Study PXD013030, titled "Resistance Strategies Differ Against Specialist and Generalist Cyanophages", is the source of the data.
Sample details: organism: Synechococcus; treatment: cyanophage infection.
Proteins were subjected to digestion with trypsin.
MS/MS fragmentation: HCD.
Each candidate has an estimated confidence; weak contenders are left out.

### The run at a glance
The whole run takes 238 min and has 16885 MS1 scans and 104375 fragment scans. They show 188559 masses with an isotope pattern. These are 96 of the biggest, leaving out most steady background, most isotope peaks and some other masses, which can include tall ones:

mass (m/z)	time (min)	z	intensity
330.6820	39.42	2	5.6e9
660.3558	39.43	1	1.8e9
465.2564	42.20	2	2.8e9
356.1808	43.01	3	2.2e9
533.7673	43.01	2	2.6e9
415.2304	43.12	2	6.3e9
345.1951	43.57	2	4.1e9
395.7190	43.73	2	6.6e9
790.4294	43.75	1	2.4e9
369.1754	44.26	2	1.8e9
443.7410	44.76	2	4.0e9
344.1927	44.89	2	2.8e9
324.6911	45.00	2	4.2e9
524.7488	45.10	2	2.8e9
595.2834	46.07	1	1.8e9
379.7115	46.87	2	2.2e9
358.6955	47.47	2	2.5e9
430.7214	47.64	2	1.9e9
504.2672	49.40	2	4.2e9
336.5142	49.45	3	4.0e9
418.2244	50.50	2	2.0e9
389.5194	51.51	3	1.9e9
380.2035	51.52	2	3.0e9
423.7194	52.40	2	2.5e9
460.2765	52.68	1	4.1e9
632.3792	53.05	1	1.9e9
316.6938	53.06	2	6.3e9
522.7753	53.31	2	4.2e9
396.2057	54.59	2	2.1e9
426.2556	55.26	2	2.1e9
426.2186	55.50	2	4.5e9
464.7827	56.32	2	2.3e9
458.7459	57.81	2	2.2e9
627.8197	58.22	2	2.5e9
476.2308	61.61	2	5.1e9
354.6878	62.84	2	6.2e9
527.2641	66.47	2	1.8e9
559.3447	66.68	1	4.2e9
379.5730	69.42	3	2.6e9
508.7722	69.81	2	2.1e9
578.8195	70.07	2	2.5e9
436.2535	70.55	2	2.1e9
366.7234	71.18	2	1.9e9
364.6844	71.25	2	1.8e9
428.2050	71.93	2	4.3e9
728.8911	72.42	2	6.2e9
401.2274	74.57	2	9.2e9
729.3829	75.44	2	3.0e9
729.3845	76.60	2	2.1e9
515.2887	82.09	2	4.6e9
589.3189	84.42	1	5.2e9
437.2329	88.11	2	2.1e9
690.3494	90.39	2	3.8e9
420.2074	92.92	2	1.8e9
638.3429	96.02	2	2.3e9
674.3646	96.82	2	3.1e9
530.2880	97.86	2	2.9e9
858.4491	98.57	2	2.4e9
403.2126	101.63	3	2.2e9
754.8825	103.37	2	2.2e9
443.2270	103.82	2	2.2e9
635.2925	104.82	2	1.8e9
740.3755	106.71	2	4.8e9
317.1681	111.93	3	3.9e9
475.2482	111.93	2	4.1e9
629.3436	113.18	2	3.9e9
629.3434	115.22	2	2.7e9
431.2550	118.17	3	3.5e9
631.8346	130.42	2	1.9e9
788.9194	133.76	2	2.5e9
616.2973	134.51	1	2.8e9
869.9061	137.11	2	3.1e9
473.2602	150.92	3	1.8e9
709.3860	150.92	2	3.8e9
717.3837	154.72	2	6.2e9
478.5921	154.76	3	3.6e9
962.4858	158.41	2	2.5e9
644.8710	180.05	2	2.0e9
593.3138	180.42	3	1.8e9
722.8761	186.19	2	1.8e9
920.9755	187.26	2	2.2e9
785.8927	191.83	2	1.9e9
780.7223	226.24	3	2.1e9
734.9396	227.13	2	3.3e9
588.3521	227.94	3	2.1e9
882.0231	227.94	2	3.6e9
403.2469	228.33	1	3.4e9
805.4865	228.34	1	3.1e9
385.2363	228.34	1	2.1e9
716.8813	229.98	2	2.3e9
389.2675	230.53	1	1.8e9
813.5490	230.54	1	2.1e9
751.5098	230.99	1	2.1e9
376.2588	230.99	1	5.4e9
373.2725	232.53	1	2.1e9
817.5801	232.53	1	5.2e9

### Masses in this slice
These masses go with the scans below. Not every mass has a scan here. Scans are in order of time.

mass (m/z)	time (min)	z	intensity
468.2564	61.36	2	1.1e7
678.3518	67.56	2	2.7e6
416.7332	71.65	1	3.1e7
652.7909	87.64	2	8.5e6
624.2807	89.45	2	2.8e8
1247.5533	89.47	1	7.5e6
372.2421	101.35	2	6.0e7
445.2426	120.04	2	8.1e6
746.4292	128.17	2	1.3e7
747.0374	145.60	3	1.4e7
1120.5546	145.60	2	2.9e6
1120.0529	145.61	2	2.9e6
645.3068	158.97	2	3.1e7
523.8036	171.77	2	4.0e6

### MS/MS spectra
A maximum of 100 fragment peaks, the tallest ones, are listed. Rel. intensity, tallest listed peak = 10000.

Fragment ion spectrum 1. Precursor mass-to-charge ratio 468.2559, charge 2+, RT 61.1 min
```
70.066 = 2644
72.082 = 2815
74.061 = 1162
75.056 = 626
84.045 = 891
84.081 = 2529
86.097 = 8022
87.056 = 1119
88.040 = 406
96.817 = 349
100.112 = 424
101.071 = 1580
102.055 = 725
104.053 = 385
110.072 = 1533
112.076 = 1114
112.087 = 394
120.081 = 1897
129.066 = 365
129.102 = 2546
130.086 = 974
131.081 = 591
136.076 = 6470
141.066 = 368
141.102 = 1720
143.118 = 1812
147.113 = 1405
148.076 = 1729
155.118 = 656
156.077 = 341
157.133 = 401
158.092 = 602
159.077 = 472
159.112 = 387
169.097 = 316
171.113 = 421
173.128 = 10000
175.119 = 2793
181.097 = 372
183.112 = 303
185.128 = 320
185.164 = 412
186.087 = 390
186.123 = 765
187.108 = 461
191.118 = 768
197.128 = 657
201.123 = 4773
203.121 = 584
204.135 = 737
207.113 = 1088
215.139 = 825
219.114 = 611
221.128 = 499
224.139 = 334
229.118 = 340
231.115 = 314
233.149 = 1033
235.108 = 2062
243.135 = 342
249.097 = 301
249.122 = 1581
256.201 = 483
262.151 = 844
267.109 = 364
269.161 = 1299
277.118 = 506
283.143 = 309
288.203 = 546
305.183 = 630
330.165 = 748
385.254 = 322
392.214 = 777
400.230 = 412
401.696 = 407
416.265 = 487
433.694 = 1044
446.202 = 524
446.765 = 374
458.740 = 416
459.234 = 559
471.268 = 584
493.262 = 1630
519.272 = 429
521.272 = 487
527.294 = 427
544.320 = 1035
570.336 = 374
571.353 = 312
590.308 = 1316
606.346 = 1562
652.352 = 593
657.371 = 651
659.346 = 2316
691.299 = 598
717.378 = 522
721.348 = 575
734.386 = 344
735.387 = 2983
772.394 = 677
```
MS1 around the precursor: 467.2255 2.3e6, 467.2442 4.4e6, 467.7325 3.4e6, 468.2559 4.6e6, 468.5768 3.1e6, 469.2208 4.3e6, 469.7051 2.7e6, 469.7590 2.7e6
Suggested sequence: SLEITSTGK, secure, 99%
What each peak is:
mz,ion
173.128,a2
86.097,L/I immonium
201.123,b2
735.387,y7
129.102,y1-H2O
84.081,K-NH3 immonium
493.262,y5
606.346,y6
147.113,y1
74.061,T immonium
130.086,y1-NH3
84.045,E-H2O immonium
392.214,y4
186.123,y2-H2O
330.165,b3
204.135,y2
102.055,E immonium
305.183,y3
717.378,y7-H2O
187.108,y2-NH3
183.112,b2-H2O

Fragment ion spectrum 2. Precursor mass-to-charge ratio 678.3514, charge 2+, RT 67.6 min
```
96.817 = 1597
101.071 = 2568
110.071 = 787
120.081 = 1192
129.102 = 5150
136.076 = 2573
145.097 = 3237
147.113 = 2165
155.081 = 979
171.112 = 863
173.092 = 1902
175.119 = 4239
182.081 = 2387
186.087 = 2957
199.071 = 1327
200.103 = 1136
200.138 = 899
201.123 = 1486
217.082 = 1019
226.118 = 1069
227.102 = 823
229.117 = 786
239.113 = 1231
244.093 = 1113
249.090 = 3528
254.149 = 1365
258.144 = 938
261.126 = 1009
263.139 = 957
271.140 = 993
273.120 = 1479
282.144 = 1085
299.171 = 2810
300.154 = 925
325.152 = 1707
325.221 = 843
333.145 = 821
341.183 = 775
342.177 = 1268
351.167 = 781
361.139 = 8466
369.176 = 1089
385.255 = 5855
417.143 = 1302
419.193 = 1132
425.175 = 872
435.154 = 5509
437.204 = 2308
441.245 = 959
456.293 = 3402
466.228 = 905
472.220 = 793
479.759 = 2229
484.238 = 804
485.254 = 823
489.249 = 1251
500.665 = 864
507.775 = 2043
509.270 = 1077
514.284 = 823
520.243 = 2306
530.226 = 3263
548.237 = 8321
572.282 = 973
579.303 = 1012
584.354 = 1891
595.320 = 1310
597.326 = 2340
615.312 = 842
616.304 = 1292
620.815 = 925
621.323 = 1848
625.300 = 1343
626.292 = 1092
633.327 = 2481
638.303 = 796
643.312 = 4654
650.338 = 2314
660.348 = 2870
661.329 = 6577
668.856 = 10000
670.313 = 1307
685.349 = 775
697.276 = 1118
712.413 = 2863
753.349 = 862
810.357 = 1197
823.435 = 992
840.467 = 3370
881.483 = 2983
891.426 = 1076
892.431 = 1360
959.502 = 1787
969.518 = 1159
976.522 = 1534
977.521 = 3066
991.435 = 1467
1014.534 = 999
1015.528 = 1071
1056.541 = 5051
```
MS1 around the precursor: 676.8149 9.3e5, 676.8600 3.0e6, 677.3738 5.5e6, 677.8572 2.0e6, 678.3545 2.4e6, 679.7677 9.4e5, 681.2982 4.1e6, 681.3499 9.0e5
Suggested sequence: QGISEQQQAPLR isolated at M+1, favoured, 75%; alternatively Q(+0.98)GISEQQQAPLR, outside chance, 15%
What each peak is (top candidate):
mz,ion
668.856,parent-H2O++
385.255,y3
1056.541,y9
643.312,b6
175.119,y1
456.293,y4
840.467,y7
186.087,b2
712.413,y6
299.171,b3
101.071,a1
584.354,y5
625.300,b6-H2O
969.518,y8
369.176,b4-NH3
282.144,b3-NH3
823.435,y7-NH3
258.144,internal-GIS
753.349,b7-H2O
615.312,a6
485.254,y8++

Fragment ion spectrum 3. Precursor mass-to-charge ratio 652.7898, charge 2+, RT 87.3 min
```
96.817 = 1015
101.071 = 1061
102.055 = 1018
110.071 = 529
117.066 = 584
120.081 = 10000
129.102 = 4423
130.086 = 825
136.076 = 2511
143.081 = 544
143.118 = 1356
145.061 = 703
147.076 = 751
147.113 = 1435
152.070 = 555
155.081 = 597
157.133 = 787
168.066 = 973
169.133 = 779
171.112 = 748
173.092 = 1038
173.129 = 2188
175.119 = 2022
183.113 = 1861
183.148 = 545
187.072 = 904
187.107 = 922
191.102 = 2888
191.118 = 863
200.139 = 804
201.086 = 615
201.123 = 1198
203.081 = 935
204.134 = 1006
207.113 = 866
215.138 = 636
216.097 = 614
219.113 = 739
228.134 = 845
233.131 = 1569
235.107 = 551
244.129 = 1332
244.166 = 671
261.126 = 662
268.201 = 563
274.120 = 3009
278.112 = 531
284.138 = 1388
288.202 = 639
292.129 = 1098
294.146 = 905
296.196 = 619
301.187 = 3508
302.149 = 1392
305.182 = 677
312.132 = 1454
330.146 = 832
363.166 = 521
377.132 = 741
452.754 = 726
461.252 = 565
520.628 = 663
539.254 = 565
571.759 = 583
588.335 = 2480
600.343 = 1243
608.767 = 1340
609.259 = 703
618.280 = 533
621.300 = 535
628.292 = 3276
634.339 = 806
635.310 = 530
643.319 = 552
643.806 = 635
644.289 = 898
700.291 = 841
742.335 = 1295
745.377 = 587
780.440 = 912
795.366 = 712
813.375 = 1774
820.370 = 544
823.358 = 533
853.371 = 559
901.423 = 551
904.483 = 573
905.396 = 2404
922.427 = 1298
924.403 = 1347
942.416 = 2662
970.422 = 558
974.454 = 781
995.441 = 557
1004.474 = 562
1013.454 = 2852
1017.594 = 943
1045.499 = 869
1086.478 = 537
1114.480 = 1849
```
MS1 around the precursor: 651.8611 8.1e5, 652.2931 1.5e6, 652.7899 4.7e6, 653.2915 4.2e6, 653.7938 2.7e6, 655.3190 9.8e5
Suggested sequence: GSFAELH(+57.02)EGETA, uncertain, 40%; alternatively GSFAELHEGE(+57.02)TA, outside chance, 20%; alternatively GSFAELHE(+57.02)GETA, outside chance, 15%; alternatively something else, outside chance, 25%
What each peak is (top candidate):
mz,ion
120.081,F immonium
274.120,b3-H2O
191.102,y2
1013.454,y9
942.416,y8
1114.480,b10
813.375,y7
924.403,y8-H2O
292.129,b3
173.092,y2-H2O
102.055,E immonium
700.291,y6
795.366,y7-H2O
145.061,b2
117.066,a2
571.759,y10-H2O++
995.441,y9-H2O
110.071,H immonium
363.166,b4

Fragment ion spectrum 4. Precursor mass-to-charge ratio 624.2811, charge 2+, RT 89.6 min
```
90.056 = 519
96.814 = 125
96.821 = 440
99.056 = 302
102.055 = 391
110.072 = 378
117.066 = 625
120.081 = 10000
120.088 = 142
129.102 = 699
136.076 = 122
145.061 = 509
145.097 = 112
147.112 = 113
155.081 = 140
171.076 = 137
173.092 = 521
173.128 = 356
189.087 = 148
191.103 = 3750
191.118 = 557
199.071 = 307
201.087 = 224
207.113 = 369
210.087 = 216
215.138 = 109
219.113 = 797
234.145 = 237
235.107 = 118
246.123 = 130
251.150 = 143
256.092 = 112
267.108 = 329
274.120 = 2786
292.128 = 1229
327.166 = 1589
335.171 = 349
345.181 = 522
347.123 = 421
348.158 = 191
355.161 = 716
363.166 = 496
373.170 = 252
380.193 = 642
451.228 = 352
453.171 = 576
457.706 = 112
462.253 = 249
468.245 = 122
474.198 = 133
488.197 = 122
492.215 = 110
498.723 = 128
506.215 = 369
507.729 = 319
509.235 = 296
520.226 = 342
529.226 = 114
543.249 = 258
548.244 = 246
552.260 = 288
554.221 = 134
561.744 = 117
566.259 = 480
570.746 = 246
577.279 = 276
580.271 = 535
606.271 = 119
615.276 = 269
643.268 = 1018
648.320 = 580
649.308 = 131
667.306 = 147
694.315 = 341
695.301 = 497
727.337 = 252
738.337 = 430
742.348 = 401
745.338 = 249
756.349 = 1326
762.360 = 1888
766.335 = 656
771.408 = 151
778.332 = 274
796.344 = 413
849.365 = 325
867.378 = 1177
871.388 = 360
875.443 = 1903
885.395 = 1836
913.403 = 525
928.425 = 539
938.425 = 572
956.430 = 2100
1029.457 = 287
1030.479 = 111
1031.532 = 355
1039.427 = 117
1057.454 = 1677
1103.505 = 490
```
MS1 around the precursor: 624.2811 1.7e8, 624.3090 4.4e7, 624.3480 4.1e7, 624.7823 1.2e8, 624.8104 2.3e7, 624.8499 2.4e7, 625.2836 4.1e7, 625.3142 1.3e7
Suggested sequence: GSFAELHEGETA, secure, 99%
What each peak is:
mz,ion
120.081,F immonium
191.103,y2
274.120,b3-H2O
956.430,y9
885.395,y8
1057.454,b10
756.349,y7
292.128,b3
867.378,y8-H2O
643.268,y6
219.113,internal-FA
380.193,internal-ELH
117.066,a2
453.171,internal-HEGE
938.425,y9-H2O
191.118,internal-FA-CO
928.425,b9
173.092,y2-H2O
90.056,y1
145.061,b2
363.166,b4
1103.505,y10
738.337,y7-H2O
742.348,b7
102.055,E immonium
110.072,H immonium
506.215,y5
207.113,internal-SF-CO
871.388,b8
451.228,internal-AELH
335.171,a4
520.226,b10-H2O++
267.108,internal-HE
509.235,internal-ELHE
552.260,y10++
1029.457,a10
615.276,parent-H2O++
543.249,y10-H2O++
570.746,b11-H2O++
201.087,internal-AE
348.158,internal-FAE
251.150,internal-LH
474.198,b5-H2O
488.197,y5-H2O
235.107,internal-SF
529.226,b10++
492.215,b5
Likely co-fragmented peptide: ESGVINADDLSK (2+), giving y1 147.112, y2 234.145, b4 373.170, y4 462.253, y5 577.279, y6 648.320, y7 762.360, y8 875.443, y10 1031.532

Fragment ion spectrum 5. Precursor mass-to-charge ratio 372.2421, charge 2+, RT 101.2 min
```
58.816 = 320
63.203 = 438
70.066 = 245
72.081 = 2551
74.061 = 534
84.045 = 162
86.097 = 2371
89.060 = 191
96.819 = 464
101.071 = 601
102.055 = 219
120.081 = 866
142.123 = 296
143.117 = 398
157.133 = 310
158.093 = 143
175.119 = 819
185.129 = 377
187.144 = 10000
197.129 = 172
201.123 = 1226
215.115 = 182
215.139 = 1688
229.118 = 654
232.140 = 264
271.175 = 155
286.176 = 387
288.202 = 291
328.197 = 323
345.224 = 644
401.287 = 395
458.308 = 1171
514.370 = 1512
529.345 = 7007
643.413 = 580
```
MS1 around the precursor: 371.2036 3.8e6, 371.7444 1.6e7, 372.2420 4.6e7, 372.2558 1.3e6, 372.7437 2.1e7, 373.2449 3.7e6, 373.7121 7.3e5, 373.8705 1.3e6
Suggested sequence: TIVAALR, uncertain, 60%; alternatively TIAVALR, outside chance, 5%; alternatively something else, outside chance, 35%
What each peak is (top candidate):
mz,ion
187.144,a2
529.345,y5
72.081,V immonium
86.097,L/I immonium
215.139,b2
175.119,y1
74.061,a1
185.129,internal-AL
157.133,internal-AL-CO
288.202,y2
197.129,b2-H2O
271.175,y2-NH3
158.093,y1-NH3

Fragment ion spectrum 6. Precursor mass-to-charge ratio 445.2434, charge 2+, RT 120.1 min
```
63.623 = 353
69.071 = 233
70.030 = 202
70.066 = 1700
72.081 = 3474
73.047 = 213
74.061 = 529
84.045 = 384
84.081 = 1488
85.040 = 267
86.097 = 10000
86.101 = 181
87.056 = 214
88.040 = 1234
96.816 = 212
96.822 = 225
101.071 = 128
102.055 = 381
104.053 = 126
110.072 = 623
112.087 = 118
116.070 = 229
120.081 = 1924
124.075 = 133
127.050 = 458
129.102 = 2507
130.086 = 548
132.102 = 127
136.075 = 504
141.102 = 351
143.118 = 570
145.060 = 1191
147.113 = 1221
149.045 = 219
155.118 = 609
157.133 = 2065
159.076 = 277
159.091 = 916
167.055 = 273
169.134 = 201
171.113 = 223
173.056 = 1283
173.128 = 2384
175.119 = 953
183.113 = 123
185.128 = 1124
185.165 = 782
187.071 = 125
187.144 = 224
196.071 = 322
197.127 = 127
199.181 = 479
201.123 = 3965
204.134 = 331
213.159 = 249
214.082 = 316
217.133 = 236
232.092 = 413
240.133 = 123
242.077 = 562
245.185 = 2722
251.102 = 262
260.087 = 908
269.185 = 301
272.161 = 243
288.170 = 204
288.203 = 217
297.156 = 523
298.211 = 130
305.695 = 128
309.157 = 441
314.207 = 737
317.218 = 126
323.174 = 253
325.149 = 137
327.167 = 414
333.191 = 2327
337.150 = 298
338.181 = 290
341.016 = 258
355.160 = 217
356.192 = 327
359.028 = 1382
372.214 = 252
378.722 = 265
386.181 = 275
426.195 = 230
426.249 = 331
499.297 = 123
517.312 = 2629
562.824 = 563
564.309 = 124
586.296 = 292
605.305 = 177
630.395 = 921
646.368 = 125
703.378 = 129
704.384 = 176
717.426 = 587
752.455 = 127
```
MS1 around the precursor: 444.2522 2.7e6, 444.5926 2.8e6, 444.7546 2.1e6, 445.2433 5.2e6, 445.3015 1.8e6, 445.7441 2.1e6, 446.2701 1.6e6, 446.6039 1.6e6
Suggested sequence: DGSIAIWK, secure, 98%
What each peak is:
mz,ion
86.097,L/I immonium
517.312,y4
129.102,y1-H2O
333.191,y2
84.081,K-NH3 immonium
173.056,b2
88.040,a1
147.113,y1
145.060,a2
630.395,y5
159.091,W immonium
260.087,b3
717.426,y6
242.077,b3-H2O
130.086,y1-NH3
232.092,a3
378.722,y7-H2O++
272.161,internal-SIA
426.195,b5-H2O
355.160,b4-H2O
298.211,internal-IAI

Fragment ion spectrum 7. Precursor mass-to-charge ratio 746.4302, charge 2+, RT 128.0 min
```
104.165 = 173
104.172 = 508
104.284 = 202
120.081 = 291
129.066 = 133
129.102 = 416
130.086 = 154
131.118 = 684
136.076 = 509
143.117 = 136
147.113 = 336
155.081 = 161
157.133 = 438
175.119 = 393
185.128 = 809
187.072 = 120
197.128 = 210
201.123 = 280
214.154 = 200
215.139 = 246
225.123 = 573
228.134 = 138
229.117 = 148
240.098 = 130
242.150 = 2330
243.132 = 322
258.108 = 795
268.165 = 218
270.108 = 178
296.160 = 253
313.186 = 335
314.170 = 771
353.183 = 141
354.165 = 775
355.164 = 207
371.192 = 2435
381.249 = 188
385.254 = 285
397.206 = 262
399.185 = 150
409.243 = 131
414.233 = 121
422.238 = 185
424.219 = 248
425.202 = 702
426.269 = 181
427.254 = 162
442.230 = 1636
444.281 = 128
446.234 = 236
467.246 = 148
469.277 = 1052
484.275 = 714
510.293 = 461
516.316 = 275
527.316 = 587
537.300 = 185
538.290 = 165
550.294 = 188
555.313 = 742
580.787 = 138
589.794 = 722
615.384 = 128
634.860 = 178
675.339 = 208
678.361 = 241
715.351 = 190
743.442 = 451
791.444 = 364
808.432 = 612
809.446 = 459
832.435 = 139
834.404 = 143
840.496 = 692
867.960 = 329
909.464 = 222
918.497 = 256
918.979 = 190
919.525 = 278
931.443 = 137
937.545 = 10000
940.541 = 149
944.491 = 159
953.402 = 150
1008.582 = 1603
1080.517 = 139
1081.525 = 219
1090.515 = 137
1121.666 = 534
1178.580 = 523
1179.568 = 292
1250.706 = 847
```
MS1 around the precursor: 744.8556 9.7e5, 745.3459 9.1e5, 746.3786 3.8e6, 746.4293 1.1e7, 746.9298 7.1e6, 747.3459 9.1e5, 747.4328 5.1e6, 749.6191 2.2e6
Suggested sequence: LQELAPPGAVQQLK, secure, 99%
What each peak is:
mz,ion
937.545,y9
371.192,b3
242.150,b2
442.230,internal-QELA
1008.582,y10
469.277,y9++
1250.706,y12
185.128,internal-LA
258.108,internal-QE
354.165,b3-NH3
314.170,internal-ELA
555.313,b5
484.275,b4
840.496,y8
527.316,a5
225.123,b2-NH3
1121.666,y11
743.442,y7
157.133,internal-LA-CO
129.102,y1-H2O
147.113,y1
243.132,internal-EL
516.316,y4
296.160,internal-ELA-H2O
215.139,internal-EL-CO
214.154,a2
550.294,internal-PPGAVQ
422.238,internal-PPGAV
537.300,b5-H2O
538.290,b5-NH3
155.081,internal-PG
130.086,y1-NH3
467.246,b4-NH3
353.183,b3-H2O
228.134,internal-VQ
129.066,internal-GA
240.098,internal-QE-H2O
615.384,y5

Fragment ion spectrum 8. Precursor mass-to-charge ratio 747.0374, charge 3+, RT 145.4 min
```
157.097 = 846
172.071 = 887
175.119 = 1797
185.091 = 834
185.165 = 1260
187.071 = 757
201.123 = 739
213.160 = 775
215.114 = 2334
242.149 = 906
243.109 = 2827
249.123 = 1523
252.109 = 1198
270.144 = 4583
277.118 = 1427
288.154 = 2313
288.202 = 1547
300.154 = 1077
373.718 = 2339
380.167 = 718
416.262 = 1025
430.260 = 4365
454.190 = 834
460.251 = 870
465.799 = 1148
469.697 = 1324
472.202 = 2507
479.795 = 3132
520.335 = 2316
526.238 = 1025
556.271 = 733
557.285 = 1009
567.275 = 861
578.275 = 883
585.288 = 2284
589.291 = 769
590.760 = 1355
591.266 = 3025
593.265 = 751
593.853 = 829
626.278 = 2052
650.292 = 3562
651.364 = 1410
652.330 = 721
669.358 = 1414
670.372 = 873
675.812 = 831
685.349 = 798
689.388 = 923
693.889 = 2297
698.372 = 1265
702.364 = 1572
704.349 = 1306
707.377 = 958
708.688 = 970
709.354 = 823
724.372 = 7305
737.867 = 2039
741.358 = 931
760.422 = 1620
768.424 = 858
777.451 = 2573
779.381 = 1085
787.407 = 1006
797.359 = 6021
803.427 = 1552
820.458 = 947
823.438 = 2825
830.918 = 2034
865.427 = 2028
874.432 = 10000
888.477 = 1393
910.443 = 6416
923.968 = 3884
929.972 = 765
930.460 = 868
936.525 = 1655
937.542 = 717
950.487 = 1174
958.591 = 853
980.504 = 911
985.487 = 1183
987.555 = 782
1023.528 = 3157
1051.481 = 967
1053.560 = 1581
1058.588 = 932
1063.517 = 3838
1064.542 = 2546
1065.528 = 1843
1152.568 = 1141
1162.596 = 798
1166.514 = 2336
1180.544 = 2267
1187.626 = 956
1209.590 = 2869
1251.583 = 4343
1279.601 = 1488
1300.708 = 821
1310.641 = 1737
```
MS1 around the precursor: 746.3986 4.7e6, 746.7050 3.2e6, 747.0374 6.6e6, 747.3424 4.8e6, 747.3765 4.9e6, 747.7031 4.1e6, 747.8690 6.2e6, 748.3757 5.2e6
Suggested sequence: GGHQGSNYHLEAVQAAAAELSK isolated at M+1, probable, 90%
What each peak is:
mz,ion
591.266,b11++ isotope
626.278,b12++
760.422,y8
888.477,y9
590.760,b11++
469.697,b9++
252.109,b3
985.487,y19-NH3++
526.238,b10++
708.688,y20+++
1051.481,b10
1187.626,y12
1058.588,y11
689.388,y7
675.812,b13++
1300.708,y13
987.555,y10
929.972,y18++
380.167,b4

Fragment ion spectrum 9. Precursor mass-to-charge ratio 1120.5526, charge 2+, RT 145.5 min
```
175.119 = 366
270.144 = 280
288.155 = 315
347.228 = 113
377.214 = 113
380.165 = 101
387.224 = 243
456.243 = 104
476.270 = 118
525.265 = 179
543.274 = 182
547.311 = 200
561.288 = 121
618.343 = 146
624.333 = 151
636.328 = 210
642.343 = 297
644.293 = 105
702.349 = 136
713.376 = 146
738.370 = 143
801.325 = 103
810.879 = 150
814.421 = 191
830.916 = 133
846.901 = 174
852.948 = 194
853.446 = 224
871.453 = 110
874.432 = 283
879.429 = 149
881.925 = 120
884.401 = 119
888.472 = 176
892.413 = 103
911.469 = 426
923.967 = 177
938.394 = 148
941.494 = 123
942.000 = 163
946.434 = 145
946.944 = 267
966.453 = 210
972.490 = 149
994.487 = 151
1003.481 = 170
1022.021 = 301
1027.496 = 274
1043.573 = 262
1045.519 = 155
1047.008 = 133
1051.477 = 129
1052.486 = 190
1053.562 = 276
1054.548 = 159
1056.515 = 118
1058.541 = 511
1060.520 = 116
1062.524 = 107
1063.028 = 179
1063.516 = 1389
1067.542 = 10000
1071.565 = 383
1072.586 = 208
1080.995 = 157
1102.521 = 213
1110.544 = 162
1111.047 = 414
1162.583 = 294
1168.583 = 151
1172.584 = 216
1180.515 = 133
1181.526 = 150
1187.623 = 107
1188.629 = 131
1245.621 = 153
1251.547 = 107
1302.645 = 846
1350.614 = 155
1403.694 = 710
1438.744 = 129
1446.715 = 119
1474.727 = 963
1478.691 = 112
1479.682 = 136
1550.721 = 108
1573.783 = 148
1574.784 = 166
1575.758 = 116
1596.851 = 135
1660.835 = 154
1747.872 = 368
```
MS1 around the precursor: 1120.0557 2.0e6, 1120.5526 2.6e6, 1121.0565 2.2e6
Suggested sequence: GGHQGSNYHLEAVQAAAAELSK isolated at M+2, probable, 90%
What each peak is:
mz,ion
1111.047,parent-NH3++
642.343,y13-NH3++
946.944,b19++ isotope
547.311,y5
1052.486,b10 isotope
1063.028,y20++ isotope
888.472,y9
1110.544,parent-H2O++
1350.614,b13
1181.526,b11 isotope
810.879,b16++
938.394,b9
618.343,y6
946.434,b19++
1479.682,b14 isotope
1180.515,b11
1188.629,y12 isotope
1051.477,b10
881.925,b18++
476.270,y4
347.228,y3
1478.691,b14
871.453,y9-NH3
1251.547,b12
1187.623,y12
1062.524,y20++
801.325,b8
380.165,b4

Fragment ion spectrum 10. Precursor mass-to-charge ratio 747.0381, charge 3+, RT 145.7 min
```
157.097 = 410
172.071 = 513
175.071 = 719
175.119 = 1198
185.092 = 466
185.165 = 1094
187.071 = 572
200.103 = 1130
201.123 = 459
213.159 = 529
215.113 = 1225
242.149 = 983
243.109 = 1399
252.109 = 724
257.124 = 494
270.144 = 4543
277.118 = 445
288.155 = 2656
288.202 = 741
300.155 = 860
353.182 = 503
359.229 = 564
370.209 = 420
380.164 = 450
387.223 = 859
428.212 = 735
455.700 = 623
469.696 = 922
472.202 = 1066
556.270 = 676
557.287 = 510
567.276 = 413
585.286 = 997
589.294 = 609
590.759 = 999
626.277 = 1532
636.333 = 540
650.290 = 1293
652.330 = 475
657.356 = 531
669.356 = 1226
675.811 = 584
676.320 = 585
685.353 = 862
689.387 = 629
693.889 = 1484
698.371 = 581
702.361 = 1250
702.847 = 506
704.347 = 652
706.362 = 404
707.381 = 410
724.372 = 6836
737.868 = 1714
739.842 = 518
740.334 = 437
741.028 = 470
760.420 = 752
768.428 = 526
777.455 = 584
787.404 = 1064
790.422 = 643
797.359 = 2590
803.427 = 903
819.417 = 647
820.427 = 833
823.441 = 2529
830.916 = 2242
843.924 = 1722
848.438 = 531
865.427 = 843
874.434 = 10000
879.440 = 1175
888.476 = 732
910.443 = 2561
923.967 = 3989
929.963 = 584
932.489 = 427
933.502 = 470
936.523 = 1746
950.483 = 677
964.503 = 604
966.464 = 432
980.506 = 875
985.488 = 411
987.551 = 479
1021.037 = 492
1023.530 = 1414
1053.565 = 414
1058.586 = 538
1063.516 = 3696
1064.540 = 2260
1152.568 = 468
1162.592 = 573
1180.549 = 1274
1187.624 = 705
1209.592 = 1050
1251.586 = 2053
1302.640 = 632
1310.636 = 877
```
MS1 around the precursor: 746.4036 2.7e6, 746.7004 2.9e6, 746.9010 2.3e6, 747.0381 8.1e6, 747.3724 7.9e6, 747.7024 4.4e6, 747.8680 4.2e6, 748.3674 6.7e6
Suggested sequence: GGHQGSNYHLEAVQAAAAELSK isolated at M+1, probable, 90%
What each peak is:
mz,ion
626.277,b12++
590.759,b11++
469.696,b9++
760.420,y8
888.476,y9
252.109,b3
1187.624,y12
689.387,y7
929.963,y18++
675.811,b13++
1058.586,y11
739.842,b14++
987.551,y10
741.028,parent-NH3+++
380.164,b4
985.488,y19-NH3++

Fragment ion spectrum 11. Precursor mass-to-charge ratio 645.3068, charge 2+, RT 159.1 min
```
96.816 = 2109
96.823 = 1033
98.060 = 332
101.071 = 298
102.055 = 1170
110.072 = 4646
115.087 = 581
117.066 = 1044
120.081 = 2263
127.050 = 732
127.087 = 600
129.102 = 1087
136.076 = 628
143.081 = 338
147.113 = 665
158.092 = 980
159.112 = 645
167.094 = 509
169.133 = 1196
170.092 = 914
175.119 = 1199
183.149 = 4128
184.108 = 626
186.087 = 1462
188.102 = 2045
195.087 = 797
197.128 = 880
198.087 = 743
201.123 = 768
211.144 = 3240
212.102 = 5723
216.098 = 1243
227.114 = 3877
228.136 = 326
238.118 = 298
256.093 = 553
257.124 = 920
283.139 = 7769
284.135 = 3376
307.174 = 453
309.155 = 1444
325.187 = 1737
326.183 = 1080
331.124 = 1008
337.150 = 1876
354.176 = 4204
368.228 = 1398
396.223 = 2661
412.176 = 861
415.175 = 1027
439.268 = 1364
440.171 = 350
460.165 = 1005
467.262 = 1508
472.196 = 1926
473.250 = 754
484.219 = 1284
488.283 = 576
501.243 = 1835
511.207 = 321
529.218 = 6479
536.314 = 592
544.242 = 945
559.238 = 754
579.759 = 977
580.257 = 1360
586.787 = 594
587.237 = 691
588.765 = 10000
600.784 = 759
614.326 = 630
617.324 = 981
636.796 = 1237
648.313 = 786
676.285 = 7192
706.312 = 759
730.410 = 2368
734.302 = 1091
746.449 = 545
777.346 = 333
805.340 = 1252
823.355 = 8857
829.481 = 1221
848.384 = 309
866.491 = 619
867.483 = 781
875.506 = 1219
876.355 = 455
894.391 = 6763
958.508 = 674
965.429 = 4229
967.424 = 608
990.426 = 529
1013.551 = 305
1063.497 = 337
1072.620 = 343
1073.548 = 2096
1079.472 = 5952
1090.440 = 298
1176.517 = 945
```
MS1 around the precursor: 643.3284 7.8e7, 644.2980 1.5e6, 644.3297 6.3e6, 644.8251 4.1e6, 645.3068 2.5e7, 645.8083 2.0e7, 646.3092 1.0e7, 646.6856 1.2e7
Suggested sequence: LPNAAFFGGMGHA, secure, 99%
What each peak is:
mz,ion
588.765,y12++
823.355,y8
283.139,internal-PNA
676.285,y7
894.391,y9
529.218,y6
1079.472,y11
212.102,internal-PN
110.072,H immonium
965.429,y10
354.176,internal-PNAA
183.149,a2
227.114,y2
284.135,y3
211.144,b2
396.223,b4
120.081,F immonium
472.196,y5
501.243,internal-PNAAF
325.187,b3
467.262,b5
186.087,internal-NA
368.228,a4
439.268,a5
580.257,y12-NH3++
636.796,parent-NH3++
415.175,y4
158.092,internal-NA-CO
1176.517,y12
257.124,internal-NAA
412.176,y8++
195.087,internal-GH
648.313,internal-PNAAFF
600.784,b12++
614.326,b6
184.108,internal-PN-CO
115.087,internal-AA-CO
167.094,internal-GH-CO
307.174,b3-H2O
143.081,internal-AA
1063.497,b11

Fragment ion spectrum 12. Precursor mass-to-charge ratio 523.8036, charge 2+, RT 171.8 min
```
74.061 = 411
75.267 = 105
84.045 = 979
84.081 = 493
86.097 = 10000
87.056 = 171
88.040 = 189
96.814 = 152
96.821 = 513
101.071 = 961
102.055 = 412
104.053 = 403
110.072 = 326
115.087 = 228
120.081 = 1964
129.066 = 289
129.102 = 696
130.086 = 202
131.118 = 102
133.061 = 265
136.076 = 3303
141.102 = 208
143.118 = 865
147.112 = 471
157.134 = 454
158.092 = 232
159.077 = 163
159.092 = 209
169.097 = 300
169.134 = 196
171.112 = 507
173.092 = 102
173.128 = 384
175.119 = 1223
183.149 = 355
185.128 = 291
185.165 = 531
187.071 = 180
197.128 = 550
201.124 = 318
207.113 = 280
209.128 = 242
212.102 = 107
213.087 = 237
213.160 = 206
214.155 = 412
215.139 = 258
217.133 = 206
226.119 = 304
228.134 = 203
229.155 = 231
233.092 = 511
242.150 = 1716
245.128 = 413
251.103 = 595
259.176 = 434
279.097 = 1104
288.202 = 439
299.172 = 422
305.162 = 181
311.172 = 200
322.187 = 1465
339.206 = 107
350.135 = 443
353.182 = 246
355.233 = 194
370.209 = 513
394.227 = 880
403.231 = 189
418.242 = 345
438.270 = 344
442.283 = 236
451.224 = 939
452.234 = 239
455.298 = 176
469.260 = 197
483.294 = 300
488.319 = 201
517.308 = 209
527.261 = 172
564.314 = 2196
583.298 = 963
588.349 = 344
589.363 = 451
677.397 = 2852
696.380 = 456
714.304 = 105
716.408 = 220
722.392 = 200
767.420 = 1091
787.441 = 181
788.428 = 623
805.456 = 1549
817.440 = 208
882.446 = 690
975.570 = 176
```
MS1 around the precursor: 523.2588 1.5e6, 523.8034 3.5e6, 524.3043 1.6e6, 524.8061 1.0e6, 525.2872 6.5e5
Suggested sequence: AGLQLLEFR, secure, 99%
What each peak is:
mz,ion
86.097,L/I immonium
677.397,y5
564.314,y4
120.081,F immonium
242.150,b3
805.456,y6
322.187,y2
175.119,y1
84.045,E-H2O immonium
101.071,a2
394.227,y6-H2O++
143.118,internal-GL-CO
788.428,y6-NH3
370.209,b4
171.112,internal-GL
299.172,internal-GLQ
214.155,a3
102.055,E immonium
483.294,b5
129.066,b2
353.182,b4-NH3
158.092,y1-NH3
355.233,internal-LQL
403.231,y6++
305.162,y2-NH3
787.441,y6-H2O
975.570,y8
455.298,a5
339.206,y5++

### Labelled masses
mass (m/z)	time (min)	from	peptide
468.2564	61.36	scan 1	SLEITSTGK
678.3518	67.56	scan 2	QGISEQQQAPLR isolated at M+1 (uncertain)
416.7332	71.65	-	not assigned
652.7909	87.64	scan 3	GSFAELH(+57.02)EGETA (only a guess)
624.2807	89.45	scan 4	GSFAELHEGETA
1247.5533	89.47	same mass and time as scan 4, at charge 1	GSFAELHEGETA
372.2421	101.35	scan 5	TIVAALR (uncertain)
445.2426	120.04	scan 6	DGSIAIWK
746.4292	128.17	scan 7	LQELAPPGAVQQLK
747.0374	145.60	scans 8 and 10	GGHQGSNYHLEAVQAAAAELSK isolated at M+1
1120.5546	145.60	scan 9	GGHQGSNYHLEAVQAAAAELSK isolated at M+2
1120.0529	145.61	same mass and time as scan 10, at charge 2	GGHQGSNYHLEAVQAAAAELSK isolated at M+1
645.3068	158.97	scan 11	LPNAAFFGGMGHA
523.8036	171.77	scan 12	AGLQLLEFR